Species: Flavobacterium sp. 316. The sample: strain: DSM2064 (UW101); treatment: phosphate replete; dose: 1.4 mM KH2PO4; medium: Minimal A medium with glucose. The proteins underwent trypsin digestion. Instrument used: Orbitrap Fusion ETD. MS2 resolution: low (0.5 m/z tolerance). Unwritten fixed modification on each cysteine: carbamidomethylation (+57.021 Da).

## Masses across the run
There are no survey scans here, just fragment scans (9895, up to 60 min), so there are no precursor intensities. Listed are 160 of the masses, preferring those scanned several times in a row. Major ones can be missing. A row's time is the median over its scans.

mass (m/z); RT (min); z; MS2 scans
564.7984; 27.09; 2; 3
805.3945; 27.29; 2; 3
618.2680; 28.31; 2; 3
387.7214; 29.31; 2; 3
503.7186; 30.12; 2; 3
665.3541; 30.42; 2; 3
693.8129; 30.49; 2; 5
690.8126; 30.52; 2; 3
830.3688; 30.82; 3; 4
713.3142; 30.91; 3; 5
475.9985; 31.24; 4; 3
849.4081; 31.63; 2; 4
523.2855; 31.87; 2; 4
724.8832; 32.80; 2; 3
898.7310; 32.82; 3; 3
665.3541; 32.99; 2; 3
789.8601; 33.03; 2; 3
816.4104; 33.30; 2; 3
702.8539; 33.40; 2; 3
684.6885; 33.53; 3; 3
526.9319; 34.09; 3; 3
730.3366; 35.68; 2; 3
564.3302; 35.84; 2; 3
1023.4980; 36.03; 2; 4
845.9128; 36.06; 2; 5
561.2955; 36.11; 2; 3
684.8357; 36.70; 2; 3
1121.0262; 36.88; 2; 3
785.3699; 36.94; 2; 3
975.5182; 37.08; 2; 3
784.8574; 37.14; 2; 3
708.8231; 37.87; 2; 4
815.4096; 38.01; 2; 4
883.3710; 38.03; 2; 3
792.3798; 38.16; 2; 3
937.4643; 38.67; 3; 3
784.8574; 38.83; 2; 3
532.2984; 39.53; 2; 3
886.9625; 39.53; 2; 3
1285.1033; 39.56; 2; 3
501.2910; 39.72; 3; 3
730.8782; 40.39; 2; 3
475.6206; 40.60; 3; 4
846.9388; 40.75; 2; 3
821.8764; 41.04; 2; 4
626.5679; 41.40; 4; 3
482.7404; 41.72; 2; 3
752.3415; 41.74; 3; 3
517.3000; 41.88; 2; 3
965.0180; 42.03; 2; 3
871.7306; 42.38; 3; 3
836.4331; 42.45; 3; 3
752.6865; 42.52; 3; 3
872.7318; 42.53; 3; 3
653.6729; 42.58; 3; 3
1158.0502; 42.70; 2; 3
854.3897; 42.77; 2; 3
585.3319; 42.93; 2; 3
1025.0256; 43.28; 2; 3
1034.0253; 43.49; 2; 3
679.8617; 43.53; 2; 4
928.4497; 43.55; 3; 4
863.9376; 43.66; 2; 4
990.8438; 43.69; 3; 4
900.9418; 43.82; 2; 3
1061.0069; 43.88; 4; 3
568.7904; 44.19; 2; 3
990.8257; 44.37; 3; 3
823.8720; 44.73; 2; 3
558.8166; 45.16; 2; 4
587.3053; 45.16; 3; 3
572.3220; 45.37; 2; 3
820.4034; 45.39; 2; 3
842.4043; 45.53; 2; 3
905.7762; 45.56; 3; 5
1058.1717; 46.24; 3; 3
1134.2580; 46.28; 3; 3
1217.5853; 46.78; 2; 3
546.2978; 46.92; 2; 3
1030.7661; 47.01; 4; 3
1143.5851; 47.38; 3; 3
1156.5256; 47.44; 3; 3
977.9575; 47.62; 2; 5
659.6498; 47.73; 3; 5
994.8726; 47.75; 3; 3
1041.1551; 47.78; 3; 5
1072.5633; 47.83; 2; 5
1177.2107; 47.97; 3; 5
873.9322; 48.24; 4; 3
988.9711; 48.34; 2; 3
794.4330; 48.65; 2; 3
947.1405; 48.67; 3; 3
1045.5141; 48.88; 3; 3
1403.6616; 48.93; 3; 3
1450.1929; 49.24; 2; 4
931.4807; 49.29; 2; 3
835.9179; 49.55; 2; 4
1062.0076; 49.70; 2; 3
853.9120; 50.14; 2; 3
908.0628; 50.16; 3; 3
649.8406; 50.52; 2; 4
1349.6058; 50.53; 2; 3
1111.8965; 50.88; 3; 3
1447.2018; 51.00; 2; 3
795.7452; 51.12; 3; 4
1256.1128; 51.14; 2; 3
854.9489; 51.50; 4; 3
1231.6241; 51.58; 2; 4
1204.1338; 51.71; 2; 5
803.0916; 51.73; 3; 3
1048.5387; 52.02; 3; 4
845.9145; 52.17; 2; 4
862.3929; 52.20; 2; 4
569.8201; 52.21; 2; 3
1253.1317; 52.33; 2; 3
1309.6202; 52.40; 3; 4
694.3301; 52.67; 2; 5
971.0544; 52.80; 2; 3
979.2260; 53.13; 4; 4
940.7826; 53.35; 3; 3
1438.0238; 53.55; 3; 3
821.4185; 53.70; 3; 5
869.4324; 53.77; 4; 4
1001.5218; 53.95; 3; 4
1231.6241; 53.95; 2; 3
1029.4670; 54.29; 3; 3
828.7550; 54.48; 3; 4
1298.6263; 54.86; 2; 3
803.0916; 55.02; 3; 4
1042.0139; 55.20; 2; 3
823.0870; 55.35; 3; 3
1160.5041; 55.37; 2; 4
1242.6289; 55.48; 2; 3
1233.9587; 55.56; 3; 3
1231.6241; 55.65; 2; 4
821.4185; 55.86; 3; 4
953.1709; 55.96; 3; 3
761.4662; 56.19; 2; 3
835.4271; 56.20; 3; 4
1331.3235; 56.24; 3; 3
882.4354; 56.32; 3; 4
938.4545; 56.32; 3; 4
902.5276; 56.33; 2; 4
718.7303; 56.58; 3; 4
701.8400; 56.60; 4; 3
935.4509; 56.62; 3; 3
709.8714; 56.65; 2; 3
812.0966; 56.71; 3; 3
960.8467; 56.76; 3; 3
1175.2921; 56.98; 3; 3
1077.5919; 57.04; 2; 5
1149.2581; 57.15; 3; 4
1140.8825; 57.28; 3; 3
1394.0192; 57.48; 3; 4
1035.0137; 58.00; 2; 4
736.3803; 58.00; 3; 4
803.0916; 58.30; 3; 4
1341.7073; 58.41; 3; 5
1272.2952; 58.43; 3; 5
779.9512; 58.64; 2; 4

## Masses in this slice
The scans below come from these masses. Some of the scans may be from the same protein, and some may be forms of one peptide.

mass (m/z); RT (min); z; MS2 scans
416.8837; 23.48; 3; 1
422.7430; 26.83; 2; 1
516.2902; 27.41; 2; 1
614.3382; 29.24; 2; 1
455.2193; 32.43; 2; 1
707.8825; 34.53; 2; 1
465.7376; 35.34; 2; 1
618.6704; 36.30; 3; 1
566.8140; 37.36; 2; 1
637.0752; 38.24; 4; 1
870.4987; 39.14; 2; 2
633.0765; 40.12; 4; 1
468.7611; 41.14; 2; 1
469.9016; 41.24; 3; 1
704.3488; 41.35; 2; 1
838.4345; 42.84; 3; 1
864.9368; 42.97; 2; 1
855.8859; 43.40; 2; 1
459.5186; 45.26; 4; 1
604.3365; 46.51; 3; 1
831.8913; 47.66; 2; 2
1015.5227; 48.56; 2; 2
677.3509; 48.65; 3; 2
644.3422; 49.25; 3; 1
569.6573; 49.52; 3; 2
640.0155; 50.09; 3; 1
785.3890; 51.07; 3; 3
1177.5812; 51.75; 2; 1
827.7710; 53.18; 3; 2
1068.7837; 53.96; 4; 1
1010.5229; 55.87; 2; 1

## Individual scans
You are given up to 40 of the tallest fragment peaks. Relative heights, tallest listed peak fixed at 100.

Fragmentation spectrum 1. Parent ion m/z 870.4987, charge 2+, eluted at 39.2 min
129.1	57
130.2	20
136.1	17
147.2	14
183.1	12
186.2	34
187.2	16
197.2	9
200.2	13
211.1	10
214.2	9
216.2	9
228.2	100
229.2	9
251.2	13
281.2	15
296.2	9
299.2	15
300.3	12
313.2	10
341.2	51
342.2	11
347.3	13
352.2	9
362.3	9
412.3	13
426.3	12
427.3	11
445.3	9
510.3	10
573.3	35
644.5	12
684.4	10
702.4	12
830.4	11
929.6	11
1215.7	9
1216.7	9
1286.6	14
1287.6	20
Ranking:
  INIIANTAVKEPESLK: very high
Explained peaks:
129.1: y1-H2O
147.2: y1
200.2: a2
211.1: b2-NH3
228.2: b2
313.2: a3
341.2: b3
347.3: y3
426.3: a4
573.3: y5
684.4: y6-H2O
702.4: y6
830.4: y7
929.6: y8
1215.7: y11
1286.6: y12

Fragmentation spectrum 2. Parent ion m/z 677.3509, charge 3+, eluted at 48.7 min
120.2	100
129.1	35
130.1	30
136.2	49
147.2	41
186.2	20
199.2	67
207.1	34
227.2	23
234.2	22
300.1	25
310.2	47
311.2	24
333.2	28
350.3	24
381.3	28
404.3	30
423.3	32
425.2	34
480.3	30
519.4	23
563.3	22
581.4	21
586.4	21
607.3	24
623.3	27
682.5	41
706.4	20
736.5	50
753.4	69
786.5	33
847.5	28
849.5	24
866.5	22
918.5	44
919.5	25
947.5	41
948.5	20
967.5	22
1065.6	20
Ranking:
  LIAGHDVTASFANFYLYK: very high
Explained peaks:
120.2: imm(F)
129.1: y1-H2O
136.2: imm(Y)
147.2: y1
199.2: a2
227.2: b2
310.2: y2
404.3: b8(2+)
423.3: y3
586.4: y4
607.3: b6
706.4: b7
847.5: y6
918.5: y7
919.5: y7 M+1
947.5: b10-H2O
948.5: b10-H2O M+1
1065.6: y8

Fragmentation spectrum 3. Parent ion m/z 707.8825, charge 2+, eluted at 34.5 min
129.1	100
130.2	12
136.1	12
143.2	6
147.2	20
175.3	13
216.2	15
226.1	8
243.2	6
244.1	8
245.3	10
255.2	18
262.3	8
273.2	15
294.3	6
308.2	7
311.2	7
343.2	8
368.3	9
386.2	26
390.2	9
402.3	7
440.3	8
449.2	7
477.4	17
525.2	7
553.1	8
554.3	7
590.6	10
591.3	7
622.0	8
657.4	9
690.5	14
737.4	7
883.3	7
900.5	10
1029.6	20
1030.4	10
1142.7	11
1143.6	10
Ranking:
  GSKIEYFLSKDK: very high
Explained peaks:
129.1: y1-H2O
136.1: imm(Y)
147.2: y1
244.1: y2-H2O
245.3: a3 or y2-NH3
255.2: b3-H2O
262.3: y2
273.2: b3
368.3: b4-H2O
386.2: b4
390.2: y3
477.4: y4
737.4: y6
900.5: y7
1029.6: y8
1030.4: y8 M+1
1142.7: y9

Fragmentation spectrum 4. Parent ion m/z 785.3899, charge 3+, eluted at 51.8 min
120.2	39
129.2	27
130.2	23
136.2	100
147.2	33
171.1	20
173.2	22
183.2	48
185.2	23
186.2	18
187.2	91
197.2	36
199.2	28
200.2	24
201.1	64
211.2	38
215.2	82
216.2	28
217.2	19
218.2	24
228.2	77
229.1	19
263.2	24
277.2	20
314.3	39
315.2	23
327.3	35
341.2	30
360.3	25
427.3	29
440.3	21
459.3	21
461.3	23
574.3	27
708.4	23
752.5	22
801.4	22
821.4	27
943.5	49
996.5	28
Ranking:
  LNLYYVTLTNYDETYQNVK: high
Explained peaks:
129.2: y1-H2O
136.2: imm(Y)
147.2: y1
171.1: b3(2+)
228.2: b2
341.2: b3
360.3: y3
752.5: y6
996.5: y8

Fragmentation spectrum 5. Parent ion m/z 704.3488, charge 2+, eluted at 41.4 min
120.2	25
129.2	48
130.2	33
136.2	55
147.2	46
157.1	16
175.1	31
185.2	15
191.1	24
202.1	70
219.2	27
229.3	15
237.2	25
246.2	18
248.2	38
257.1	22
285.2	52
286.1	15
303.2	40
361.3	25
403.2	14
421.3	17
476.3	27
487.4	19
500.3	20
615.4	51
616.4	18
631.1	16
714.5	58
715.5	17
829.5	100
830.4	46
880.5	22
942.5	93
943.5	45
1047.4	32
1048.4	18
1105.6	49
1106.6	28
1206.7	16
Ranking:
  FAGDHTFGVDLTK: very high
Explained peaks:
129.2: y1-H2O
147.2: y1
191.1: a2
219.2: b2
248.2: y2 or a3
361.3: y3
476.3: y4
500.3: a5
631.1: y12(2+)
880.5: y8
1047.4: b10
1048.4: b10 M+1

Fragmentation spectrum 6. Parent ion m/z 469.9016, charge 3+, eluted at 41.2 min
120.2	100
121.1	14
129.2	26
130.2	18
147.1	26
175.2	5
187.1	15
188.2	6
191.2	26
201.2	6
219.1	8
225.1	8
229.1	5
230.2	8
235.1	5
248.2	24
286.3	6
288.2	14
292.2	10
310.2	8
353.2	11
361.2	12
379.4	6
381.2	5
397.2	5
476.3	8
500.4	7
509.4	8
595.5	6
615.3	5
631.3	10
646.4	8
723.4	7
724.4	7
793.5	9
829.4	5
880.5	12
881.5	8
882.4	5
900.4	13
Same neutral mass as scan 5, at another charge and at about the same time. Recurring here: that scan's b2, y1, y3, y4 and y8.
Ranking:
  FAGDHTFGVDLTK: very high
Explained peaks:
120.2: imm(F)
129.2: y1-H2O
147.1: y1
191.2: a2
201.2: b2-H2O
219.1: b2
230.2: y2-H2O
248.2: y2
288.2: y5(2+)
361.2: y3
476.3: y4
500.4: y9-H2O(2+)
509.4: y9(2+)
595.5: y11(2+)
880.5: y8
881.5: y8 M+1

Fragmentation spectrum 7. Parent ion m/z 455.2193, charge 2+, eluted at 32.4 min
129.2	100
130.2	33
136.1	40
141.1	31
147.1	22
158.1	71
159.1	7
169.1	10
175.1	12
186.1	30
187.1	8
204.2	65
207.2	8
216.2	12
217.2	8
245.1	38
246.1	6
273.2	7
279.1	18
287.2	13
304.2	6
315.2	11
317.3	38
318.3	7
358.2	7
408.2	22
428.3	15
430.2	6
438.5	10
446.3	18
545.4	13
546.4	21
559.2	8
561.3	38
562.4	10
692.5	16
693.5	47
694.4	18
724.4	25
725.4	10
Ranking:
  NAYDELGK: very high
Explained peaks:
129.2: y1-H2O
136.1: imm(Y)
147.1: y1
158.1: a2
169.1: b2-NH3
186.1: b2
204.2: y2
317.3: y3
428.3: y4-H2O
561.3: y5
562.4: y5 M+1
724.4: y6
725.4: y6 M+1

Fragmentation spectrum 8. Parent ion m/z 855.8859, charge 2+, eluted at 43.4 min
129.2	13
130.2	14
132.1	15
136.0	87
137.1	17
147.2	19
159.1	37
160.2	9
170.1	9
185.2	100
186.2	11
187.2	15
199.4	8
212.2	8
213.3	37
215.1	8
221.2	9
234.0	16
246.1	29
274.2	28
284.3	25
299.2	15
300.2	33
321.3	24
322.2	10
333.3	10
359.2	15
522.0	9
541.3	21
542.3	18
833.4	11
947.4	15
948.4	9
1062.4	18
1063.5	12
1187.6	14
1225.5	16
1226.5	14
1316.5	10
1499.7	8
Ranking:
  LVSWYDNEYGYSSK: high
  IVSWYDNEYGYSSK: very low
The sequence fits with Ile and with Leu.
Explained peaks, assuming the first:
129.2: y1-H2O
130.2: y1-NH3
136.0: imm(Y)
147.2: y1
159.1: imm(W)
185.2: a2
213.3: b2
234.0: y2
300.2: b3
321.3: y3
541.3: y5
833.4: y7
947.4: y8
948.4: y8 M+1
1062.4: y9
1063.5: y9 M+1
1225.5: y10
1226.5: y10 M+1

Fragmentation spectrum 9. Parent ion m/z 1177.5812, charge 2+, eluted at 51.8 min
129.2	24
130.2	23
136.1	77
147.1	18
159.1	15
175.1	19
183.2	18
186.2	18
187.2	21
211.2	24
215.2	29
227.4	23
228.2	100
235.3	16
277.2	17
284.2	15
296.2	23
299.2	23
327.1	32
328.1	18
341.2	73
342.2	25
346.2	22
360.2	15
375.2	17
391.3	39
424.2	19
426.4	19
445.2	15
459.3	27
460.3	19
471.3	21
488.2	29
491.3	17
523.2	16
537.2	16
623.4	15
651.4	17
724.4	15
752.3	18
The same neutral mass as scan 4, in a different charge state and at about the same time. Recurring here: scan 4's b2, b3, y1, y3 and y6.
Ranking:
  LNLYYVTLTNYDETYQNVK: high
Explained peaks:
136.1: imm(Y)
147.1: y1
211.2: b2-NH3
228.2: b2
341.2: b3
360.2: y3
471.3: y4-NH3
488.2: y4
651.4: y5
752.3: y6

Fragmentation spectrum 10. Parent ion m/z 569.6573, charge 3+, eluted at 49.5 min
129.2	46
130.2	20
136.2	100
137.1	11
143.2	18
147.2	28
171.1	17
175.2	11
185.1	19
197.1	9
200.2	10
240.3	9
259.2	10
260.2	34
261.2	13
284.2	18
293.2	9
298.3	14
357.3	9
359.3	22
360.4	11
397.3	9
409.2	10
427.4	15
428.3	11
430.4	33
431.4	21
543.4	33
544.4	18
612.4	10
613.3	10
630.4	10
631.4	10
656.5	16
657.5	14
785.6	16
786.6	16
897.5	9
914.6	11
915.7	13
Ranking:
  VAKETTYEEILAVLK: very high
Explained peaks:
129.2: y1-H2O
136.2: imm(Y)
143.2: a2
147.2: y1
171.1: b2
260.2: y2
359.3: y3
397.3: b7(2+)
430.4: y4
543.4: y5
612.4: b6-H2O
630.4: b6
656.5: y6
785.6: y7
914.6: y8

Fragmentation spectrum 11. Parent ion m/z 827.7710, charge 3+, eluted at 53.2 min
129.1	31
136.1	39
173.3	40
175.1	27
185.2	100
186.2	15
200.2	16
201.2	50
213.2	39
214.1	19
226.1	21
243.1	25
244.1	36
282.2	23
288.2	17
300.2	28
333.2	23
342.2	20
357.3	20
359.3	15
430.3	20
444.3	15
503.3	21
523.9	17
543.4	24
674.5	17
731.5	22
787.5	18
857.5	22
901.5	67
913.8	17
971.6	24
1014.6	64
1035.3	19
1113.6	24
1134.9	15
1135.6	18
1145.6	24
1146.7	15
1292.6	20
Ranking:
  VISLENIYQEFSSGKQDIAAIR: very high
Explained peaks:
136.1: imm(Y)
175.1: y1
185.2: a2
213.2: b2
282.2: b3-H2O
288.2: y2
300.2: b3
342.2: y3-NH3
359.3: y3
430.3: y4
543.4: y5
913.8: y16(2+)
971.6: y9
1035.3: y18(2+)
1134.9: y20(2+)
1292.6: y12

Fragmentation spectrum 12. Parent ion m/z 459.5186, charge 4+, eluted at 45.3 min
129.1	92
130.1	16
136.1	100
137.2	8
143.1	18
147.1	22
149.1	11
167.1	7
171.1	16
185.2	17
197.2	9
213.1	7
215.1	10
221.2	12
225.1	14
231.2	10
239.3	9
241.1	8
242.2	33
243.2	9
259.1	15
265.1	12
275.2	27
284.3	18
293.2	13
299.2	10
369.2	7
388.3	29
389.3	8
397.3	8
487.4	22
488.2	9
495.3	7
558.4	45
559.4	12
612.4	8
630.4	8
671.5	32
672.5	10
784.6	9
Against scan 10, the neutral mass is about 128.10 Da heavier. Recurring here: scan 10's b2, b7(2+) and y1. Moved by the same mass: scan 10's y2 to 388.3 (y3 here), y3 to 487.4 (y4 here), y4 to 558.4 (y5 here), y5 to 671.5 (y6 here), y6 to 784.6 (y7 here).
Ranking:
  VAKETTYEEILAVLKK: very high
Explained peaks:
129.1: y1-H2O
136.1: imm(Y)
143.1: a2
147.1: y1
171.1: b2
265.1: b5(2+)
275.2: y2
299.2: b3
388.3: y3
389.3: y3 M+1
397.3: b7(2+)
487.4: y4
488.2: y4 M+1
558.4: y5
559.4: y5 M+1
612.4: b6-H2O
630.4: b6 or b11-H2O(2+)
671.5: y6
672.5: y6 M+1
784.6: y7

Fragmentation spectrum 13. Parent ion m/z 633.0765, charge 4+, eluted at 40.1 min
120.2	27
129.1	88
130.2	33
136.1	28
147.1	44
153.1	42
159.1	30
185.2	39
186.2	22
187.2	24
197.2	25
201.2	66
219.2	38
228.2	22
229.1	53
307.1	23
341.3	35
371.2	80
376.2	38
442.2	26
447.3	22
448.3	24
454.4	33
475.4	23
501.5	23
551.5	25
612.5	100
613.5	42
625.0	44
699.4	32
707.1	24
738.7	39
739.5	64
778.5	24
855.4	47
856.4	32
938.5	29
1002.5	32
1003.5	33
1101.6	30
Ranking:
  KVIISAPSADAPMFVM[Oxidation]GVNHETAK: very high
Explained peaks:
120.2: imm(F)
129.1: y1-H2O
147.1: y1
201.2: y2-NH3
228.2: b2
307.1: b6(2+)
341.3: b3
448.3: y4
454.4: b4
551.5: y10(2+)
612.5: b6
613.5: b6 M+1
625.0: y11(2+)
699.4: y6
738.7: y13(2+)
778.5: b8-H2O
855.4: y8
856.4: y8 M+1
1002.5: y9
1101.6: y10

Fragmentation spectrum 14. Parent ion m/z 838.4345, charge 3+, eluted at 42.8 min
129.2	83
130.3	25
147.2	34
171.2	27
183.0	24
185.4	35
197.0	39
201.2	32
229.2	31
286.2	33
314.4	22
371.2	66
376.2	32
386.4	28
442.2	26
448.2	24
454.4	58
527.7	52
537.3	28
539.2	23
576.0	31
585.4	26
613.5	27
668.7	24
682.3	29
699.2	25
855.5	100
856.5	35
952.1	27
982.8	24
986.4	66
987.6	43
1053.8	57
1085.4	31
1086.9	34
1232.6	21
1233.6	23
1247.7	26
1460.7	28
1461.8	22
Relative to scan 13, the neutral mass is about 16.00 Da lighter. Recurring here: scan 13's b4, y1, y4, y6 and y8. Moved by the same mass: that scan's y9 to 986.4, y10 to 1085.4.
Ranking:
  KVIISAPSADAPMFVMGVNHETAK: very high
Explained peaks:
129.2: y1-H2O
147.2: y1
171.2: b3(2+)
201.2: y2-NH3
448.2: y4
454.4: b4
527.7: b11(2+)
576.0: b12(2+)
585.4: y5
682.3: y6-NH3 or y12(2+)
699.2: y6
855.5: y8
856.5: y8 M+1
986.4: y9
987.6: y9 M+1
1053.8: b11
1085.4: y10
1086.9: y21(2+)
1232.6: y11
1460.7: y13
1461.8: y13 M+1

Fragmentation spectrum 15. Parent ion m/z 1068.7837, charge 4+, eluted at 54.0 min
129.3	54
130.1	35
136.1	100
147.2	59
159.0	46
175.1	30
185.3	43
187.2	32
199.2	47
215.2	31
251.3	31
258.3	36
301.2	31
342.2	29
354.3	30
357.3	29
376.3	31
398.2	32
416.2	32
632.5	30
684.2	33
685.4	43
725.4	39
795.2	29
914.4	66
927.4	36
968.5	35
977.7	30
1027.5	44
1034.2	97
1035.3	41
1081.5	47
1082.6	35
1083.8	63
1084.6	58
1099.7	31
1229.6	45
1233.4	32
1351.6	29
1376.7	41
Ranking:
  ISAE[Methyl]RNPADLKWNEVDVDVVAECTGIFTTIETASEHLK: very low
  ISAER[Methyl]NPADLKWNEVDVDVVAECTGIFTTIETASEHLK: very low
Localization is not certain.
Explained peaks, assuming the first:
147.2: y1
159.0: imm(W)
684.2: y6
685.4: b6
914.4: y8
968.5: b9
1027.5: y9
1034.2: b18(2+)
1081.5: b10
1082.6: b10 M+1
1083.8: b19(2+)
1229.6: y11
1233.4: b22(2+)
1376.7: y12

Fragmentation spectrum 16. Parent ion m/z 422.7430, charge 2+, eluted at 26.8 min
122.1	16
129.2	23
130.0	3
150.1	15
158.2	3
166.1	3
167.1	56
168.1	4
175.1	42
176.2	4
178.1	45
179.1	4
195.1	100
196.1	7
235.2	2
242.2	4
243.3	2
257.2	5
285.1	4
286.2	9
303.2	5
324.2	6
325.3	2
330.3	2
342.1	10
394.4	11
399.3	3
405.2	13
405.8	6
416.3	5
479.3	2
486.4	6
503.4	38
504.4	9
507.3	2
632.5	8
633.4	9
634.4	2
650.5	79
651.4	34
Ranking:
  GHFSIKR: low
  GHFSLKR: low
The sequence fits with Ile and with Leu.
Explained peaks, assuming the first:
167.1: a2
175.1: y1
195.1: b2
286.2: y2-NH3
303.2: y2
324.2: b3-H2O
342.1: b3
394.4: y6(2+)
399.3: y3-NH3
416.3: y3
486.4: y4-NH3
503.4: y4
504.4: y4 M+1
632.5: y5-H2O
633.4: y5-NH3
634.4: y5-NH3 M+1
650.5: y5
651.4: y5 M+1

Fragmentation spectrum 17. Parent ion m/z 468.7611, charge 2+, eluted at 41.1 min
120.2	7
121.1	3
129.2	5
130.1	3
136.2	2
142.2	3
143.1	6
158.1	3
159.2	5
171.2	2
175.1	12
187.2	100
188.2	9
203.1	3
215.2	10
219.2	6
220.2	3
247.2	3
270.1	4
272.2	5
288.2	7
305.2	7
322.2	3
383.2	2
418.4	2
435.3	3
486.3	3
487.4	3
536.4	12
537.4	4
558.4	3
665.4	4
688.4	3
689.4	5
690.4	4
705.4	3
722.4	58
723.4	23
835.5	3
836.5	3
Ranking:
  TLGETIFR: very high
Explained peaks:
120.2: imm(F)
158.1: y1-NH3
175.1: y1
187.2: a2
215.2: b2
272.2: b3
305.2: y2-NH3
322.2: y2
383.2: b4-H2O
435.3: y3
536.4: y4
537.4: y4 M+1
665.4: y5
705.4: y6-NH3
722.4: y6
723.4: y6 M+1
835.5: y7

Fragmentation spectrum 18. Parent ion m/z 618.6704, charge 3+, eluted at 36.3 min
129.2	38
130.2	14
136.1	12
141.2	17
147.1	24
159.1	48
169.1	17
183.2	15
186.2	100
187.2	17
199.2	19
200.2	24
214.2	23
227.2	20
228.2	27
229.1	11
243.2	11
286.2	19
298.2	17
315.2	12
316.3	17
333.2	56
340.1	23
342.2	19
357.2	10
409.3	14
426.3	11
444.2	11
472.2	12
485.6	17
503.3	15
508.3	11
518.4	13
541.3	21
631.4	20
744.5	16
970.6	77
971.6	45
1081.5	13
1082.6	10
Ranking:
  NVQVESVQPEIIENKK: high
Explained peaks:
129.2: y1-H2O
147.1: y1
186.2: a2
214.2: b2
316.3: y5(2+)
342.2: b3
472.2: y12(3+)
518.4: y4
631.4: y5
744.5: y6
970.6: y8
971.6: y8 M+1

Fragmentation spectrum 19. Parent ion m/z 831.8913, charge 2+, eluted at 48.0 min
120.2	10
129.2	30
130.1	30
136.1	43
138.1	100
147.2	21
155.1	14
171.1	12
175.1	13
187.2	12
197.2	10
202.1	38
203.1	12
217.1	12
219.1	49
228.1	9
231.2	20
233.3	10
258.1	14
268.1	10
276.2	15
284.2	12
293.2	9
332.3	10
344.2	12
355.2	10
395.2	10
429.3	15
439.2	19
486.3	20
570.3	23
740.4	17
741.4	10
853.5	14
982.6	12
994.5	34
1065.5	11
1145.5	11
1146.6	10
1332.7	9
Ranking:
  AM[Oxidation]LGEYELGLMYEK: very high
Explained peaks:
129.2: y1-H2O
136.1: imm(Y)
147.2: y1
219.1: b2
258.1: y2-H2O
276.2: y2
332.3: b3
439.2: y3
570.3: y4
740.4: y6
741.4: y6 M+1
853.5: y7
982.6: y8
1065.5: a10
1145.5: y9

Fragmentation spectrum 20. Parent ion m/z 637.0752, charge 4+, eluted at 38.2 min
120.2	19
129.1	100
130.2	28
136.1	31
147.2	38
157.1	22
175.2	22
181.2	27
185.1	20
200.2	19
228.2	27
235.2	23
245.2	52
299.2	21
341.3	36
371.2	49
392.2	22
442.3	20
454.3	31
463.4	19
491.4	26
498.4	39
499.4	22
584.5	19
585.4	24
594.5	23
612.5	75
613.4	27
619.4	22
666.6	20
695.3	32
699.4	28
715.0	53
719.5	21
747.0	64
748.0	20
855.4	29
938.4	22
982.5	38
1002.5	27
Compared with scan 13, the neutral mass is about 15.99 Da heavier. Recurring here: scan 13's b2, b3, b4, b6, y1, y6, y8 and y9. Moved by the same mass, divided by the ion's charge: that scan's y13(2+) to 747.0.
Ranking:
  KVIISAPSADAPM[Oxidation]FVM[Oxidation]GVNHETAK: high
Explained peaks:
120.2: imm(F)
129.1: y1-H2O
147.2: y1
200.2: a2 or y2-H2O
228.2: b2
341.3: b3
454.3: b4
498.4: y13(3+)
585.4: y5
594.5: b6-H2O
612.5: b6
613.4: b6 M+1
699.4: y6
747.0: y13(2+)
855.4: y8
982.5: b10
1002.5: y9

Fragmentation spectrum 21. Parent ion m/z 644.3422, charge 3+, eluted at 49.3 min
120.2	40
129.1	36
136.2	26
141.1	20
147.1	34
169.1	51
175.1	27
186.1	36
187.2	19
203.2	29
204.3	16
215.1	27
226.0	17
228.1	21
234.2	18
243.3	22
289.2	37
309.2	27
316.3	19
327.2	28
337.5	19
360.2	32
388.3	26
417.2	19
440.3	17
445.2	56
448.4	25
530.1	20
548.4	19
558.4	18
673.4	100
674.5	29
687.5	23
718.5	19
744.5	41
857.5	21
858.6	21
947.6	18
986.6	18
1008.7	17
Ranking:
  SSNVPAFELEIAPQTISK: very high
Explained peaks:
120.2: imm(F)
129.1: y1-H2O
147.1: y1 or a2
175.1: b2
234.2: y2
289.2: b3
337.5: y6(2+)
360.2: a4
388.3: b4
448.4: y4
558.4: y5-H2O
673.4: y6
674.5: y6 M+1
744.5: y7
857.5: y8
986.6: y9

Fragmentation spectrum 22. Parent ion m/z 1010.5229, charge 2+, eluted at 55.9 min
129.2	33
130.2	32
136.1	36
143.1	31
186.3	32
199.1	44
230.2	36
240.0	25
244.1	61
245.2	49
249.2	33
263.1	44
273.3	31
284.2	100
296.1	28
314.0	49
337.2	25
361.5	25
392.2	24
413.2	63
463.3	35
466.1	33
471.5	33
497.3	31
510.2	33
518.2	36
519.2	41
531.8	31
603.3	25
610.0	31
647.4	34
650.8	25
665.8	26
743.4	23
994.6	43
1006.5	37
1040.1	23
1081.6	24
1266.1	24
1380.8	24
Ranking:
  GLLIDFEIIGSNFNNEPK: low
Explained peaks:
129.2: y1-H2O
143.1: a2
244.1: y2
284.2: b3
1006.5: y9

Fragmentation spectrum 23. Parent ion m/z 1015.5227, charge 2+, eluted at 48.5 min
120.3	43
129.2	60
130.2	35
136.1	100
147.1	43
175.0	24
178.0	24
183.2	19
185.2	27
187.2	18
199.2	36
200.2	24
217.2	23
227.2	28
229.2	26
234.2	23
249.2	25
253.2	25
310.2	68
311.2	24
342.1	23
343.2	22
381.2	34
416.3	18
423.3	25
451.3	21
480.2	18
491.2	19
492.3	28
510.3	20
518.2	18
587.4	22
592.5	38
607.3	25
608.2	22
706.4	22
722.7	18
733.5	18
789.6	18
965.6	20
The same neutral mass as scan 2, in a different charge state and at about the same time. The peaks in common include scan 2's b2, b6, b7, y1, y2 and y3.
Ranking:
  LIAGHDVTASFANFYLYK: very high
Explained peaks:
120.3: imm(F)
129.2: y1-H2O
136.1: imm(Y)
147.1: y1
199.2: a2
227.2: b2
310.2: y2
423.3: y3
492.3: b5
592.5: b12(2+)
607.3: b6
706.4: b7
733.5: y5
789.6: b8-H2O
965.6: b10

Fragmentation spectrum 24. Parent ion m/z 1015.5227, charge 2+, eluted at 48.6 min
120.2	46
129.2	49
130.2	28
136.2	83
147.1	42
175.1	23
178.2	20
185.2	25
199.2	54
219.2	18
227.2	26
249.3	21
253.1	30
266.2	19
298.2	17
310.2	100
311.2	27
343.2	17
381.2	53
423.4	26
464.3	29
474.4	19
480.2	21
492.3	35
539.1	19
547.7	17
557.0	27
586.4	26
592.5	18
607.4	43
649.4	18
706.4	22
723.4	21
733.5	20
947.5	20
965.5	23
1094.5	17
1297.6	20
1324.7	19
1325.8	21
Same precursor as scan 23 and at about the same time. Recurring here: that scan's b6, b7, b10, b12(2+), y1, y2, y3 and y5.
Ranking:
  LIAGHDVTASFANFYLYK: very high
Explained peaks:
120.2: imm(F)
129.2: y1-H2O
136.2: imm(Y)
147.1: y1
199.2: a2
227.2: b2
298.2: b3
310.2: y2
423.4: y3
464.3: a5
474.4: b5-H2O
492.3: b5
557.0: b11(2+)
586.4: y4
592.5: b12(2+)
607.4: b6
649.4: b13(2+)
706.4: b7
733.5: y5
947.5: b10-H2O
965.5: b10
1094.5: b11-H2O
1297.6: b13
1324.7: y11

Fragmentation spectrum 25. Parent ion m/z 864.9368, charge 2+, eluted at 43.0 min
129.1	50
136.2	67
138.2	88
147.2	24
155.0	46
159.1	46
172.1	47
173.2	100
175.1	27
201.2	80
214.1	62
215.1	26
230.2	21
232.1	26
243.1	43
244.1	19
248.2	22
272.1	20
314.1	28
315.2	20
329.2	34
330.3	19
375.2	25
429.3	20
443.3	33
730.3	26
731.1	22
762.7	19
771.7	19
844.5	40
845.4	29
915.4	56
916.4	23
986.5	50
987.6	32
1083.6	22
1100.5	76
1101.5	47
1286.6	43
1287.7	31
Ranking:
  TVLEWNAANNSSLGPR: very high
Explained peaks:
159.1: imm(W)
173.2: a2
175.1: y1
201.2: b2
272.1: y2
314.1: b3
329.2: y3
443.3: b4
730.3: y7
844.5: y8
915.4: y9
916.4: y9 M+1
986.5: y10
987.6: y10 M+1
1083.6: y11-NH3
1100.5: y11
1101.5: y11 M+1
1286.6: y12
1287.7: y12 M+1

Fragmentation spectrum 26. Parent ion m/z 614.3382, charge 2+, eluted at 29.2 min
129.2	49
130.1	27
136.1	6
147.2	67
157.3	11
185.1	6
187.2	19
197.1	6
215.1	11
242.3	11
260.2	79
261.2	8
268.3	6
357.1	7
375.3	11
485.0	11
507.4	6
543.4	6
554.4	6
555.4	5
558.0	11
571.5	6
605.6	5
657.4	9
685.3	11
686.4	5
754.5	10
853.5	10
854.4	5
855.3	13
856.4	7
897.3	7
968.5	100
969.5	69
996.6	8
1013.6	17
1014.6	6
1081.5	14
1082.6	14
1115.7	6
Ranking: unknown

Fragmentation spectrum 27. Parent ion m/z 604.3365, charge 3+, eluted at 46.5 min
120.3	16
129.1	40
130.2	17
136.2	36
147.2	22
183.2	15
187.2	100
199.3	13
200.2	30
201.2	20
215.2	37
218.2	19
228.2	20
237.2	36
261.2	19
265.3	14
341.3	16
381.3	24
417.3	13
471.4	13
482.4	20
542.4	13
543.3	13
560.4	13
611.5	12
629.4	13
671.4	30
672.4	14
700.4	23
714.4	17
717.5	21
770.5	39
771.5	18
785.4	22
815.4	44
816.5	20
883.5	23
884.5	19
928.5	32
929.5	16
Ranking:
  TLAKEQVLIDAFTYAK: very high
Explained peaks:
129.1: y1-H2O
136.2: imm(Y)
147.2: y1
187.2: a2
200.2: y2-H2O
215.2: b2
218.2: y2
381.3: y3
482.4: y4
543.3: b5
629.4: y5
671.4: b6
672.4: b6 M+1
700.4: y6
770.5: b7
771.5: b7 M+1
815.4: y7
816.5: y7 M+1
883.5: b8
928.5: y8
929.5: y8 M+1

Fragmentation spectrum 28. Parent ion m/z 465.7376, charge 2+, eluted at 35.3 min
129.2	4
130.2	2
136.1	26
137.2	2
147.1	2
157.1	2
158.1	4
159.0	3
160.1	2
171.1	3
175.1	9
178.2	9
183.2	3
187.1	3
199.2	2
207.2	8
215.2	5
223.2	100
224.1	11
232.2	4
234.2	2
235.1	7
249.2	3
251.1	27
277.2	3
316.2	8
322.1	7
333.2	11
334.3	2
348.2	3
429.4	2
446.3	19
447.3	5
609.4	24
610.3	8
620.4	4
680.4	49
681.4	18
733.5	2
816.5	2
Ranking:
  SYAYLTGR: very high
Explained peaks:
136.1: imm(Y)
157.1: y1-H2O
158.1: y1-NH3
175.1: y1
223.2: a2
232.2: y2
251.1: b2
316.2: y3-NH3
322.1: b3
333.2: y3
446.3: y4
447.3: y4 M+1
609.4: y5
610.3: y5 M+1
680.4: y6
681.4: y6 M+1

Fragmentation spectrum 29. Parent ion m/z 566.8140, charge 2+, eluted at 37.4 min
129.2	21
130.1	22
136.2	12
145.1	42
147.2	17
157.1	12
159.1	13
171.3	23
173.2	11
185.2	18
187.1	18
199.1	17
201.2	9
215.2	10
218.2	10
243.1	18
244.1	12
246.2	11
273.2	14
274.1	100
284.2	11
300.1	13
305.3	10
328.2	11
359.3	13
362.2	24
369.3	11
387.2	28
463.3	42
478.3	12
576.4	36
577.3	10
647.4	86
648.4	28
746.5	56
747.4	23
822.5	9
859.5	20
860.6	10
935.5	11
Ranking: unidentified

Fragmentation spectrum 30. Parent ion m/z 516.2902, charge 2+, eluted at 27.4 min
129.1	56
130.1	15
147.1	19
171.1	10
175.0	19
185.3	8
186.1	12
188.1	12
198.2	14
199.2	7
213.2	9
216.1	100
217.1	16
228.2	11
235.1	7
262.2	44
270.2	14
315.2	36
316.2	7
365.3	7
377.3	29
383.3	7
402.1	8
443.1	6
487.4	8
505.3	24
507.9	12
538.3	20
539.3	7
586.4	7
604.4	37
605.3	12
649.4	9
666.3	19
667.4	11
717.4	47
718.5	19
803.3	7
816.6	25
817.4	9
Ranking:
  KDAQITIDK: low
Explained peaks:
129.1: y1-H2O
147.1: y1
216.1: a2
262.2: y2
315.2: b3
538.3: b5-H2O
717.4: y6
718.5: y6 M+1

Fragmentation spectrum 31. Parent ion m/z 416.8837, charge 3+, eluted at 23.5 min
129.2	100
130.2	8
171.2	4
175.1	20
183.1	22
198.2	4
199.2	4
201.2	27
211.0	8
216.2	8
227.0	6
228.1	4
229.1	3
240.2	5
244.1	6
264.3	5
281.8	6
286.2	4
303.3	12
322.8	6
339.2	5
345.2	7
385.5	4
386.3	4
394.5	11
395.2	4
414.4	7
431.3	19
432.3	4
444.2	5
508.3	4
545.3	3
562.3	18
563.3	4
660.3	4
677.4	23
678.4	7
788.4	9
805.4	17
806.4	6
Ranking:
  SKEVQDMQKR: very high
Explained peaks:
175.1: y1
198.2: b2-H2O
199.2: b2-NH3
216.2: b2
281.8: y4(2+)
286.2: y2-NH3
303.3: y2
339.2: y5(2+)
345.2: b3
414.4: y3-NH3
431.3: y3
432.3: y3 M+1
508.3: y8-H2O(2+)
562.3: y4
563.3: y4 M+1
660.3: y5-NH3
677.4: y5
678.4: y5 M+1
788.4: y6-NH3
805.4: y6
806.4: y6 M+1

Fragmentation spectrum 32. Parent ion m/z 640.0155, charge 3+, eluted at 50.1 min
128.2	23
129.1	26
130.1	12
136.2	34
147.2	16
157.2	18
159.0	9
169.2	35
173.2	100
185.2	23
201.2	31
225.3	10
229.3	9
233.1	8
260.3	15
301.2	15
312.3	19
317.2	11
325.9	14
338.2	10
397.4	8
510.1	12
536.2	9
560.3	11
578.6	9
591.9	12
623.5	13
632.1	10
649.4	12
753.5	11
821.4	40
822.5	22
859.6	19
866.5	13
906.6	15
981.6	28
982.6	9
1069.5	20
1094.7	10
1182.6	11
Ranking:
  NPSIVLQNVEEIAGHGLK: very low
Explained peaks:
129.1: y1-H2O
147.2: y1
260.3: y2
317.2: y3
821.4: b16-H2O(2+) or b16-NH3(2+)
866.5: b8
1094.7: b10

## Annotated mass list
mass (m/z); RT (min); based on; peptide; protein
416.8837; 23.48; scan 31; SKEVQDMQKR; Periplasmic chaperone for outer membrane proteins Skp (A0ABY0M591)
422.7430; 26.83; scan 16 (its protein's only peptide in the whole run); GHFSIKR (I or L uncertain); T9SS type B sorting domain-containing protein (A0AAI8CGF5) (rests on one peptide)
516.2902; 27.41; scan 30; KDAQITIDK (uncertain); cadA, if the peptide is right
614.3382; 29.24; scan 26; unassigned; -
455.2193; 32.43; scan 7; NAYDELGK; Alpha/beta hydrolase (A0ABY0LG76)
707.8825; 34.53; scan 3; GSKIEYFLSKDK; Por secretion system C-terminal sorting domain-containing protein (A0A444VSI7)
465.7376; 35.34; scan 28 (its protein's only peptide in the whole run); SYAYLTGR; Uncharacterized protein (A0AAI8CIJ8) (rests on one peptide)
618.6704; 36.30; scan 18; NVQVESVQPEIIENKK; Por secretion system C-terminal sorting domain-containing protein (A0A444VSI7)
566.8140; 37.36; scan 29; unassigned; -
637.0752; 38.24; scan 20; KVIISAPSADAPM[Oxidation]FVM[Oxidation]GVNHETAK; gapA
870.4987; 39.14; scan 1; INIIANTAVKEPESLK; Por secretion system C-terminal sorting domain-containing protein (A0A444VSI7)
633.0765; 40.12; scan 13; KVIISAPSADAPMFVM[Oxidation]GVNHETAK; gapA
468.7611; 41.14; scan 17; TLGETIFR; Peptidase C25 (A0A444W3C6)
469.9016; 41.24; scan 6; FAGDHTFGVDLTK; Por secretion system C-terminal sorting domain-containing protein (A0A444VSI7)
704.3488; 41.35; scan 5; FAGDHTFGVDLTK; Por secretion system C-terminal sorting domain-containing protein (A0A444VSI7)
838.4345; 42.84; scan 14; KVIISAPSADAPMFVMGVNHETAK; gapA
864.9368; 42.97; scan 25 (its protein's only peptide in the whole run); TVLEWNAANNSSLGPR; Glucosylceramidase (A0ABY0M4C0) (rests on one peptide)
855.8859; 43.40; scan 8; LVSWYDNEYGYSSK; gapA
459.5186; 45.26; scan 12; VAKETTYEEILAVLKK; gapA
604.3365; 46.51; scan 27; TLAKEQVLIDAFTYAK; gpmI
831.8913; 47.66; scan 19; AM[Oxidation]LGEYELGLMYEK; Alpha/beta hydrolase (A0ABY0LG76)
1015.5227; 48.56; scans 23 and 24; LIAGHDVTASFANFYLYK; Alpha/beta hydrolase (A0ABY0LG76)
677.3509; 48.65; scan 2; LIAGHDVTASFANFYLYK; Alpha/beta hydrolase (A0ABY0LG76)
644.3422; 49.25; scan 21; SSNVPAFELEIAPQTISK; Por secretion system C-terminal sorting domain-containing protein (A0A444VSI7)
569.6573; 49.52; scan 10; VAKETTYEEILAVLK; gapA
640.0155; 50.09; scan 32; NPSIVLQNVEEIAGHGLK (only a guess); cadA, if the peptide is right
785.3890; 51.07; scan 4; LNLYYVTLTNYDETYQNVK; gpmI
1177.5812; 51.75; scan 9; LNLYYVTLTNYDETYQNVK; gpmI
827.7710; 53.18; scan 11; VISLENIYQEFSSGKQDIAAIR; Peptidase C25 (A0A444W3C6)
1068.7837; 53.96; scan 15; ISAE[Methyl]RNPADLKWNEVDVDVVAECTGIFTTIETASEHLK (only a guess); gapA, if the peptide is right
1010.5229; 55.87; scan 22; GLLIDFEIIGSNFNNEPK (uncertain); Por secretion system C-terminal sorting domain-containing protein (A0A444VSI7), if the peptide is right

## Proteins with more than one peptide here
- Scans 1, 3, 5, 6, 18 and 21: 5 peptides of Por secretion system C-terminal sorting domain-containing protein (NU08_4542, A0A444VSI7, Flavobacterium anhuiense). These scans cover residues 255-270, 483-500, 740-751, 1822-1837 and 2552-2564 of its 2759 residues. Scan 22 may belong here too.
- Scans 2, 7, 19, 23 and 24: 3 peptides of Alpha/beta hydrolase (SAMN02927916_1056, A0ABY0LG76, Flavobacterium anhuiense). These scans cover residues 142-159, 313-320 and 332-345 of its 388 residues.
- Scans 4, 9 and 27: 2 peptides of 2,3-bisphosphoglycerate-independent phosphoglycerate mutase (gpmI, A0ABY0M3L5, Flavobacterium anhuiense). These scans cover residues 89-104 and 283-301 of its 505 residues.
- Scans 8, 10, 12, 13, 14 and 20: 4 peptides of Glyceraldehyde-3-phosphate dehydrogenase (gapA, A0A1G5HCQ8, Flavobacterium anhuiense). These scans cover residues 117-140, 248-263 and 309-322 of its 334 residues. Scan 15 may belong here too.
- Scans 11 and 17: 2 peptides of Peptidase C25 (NU08_1153, A0A444W3C6, Flavobacterium anhuiense). These scans cover residues 512-533 and 931-938 of its 1217 residues.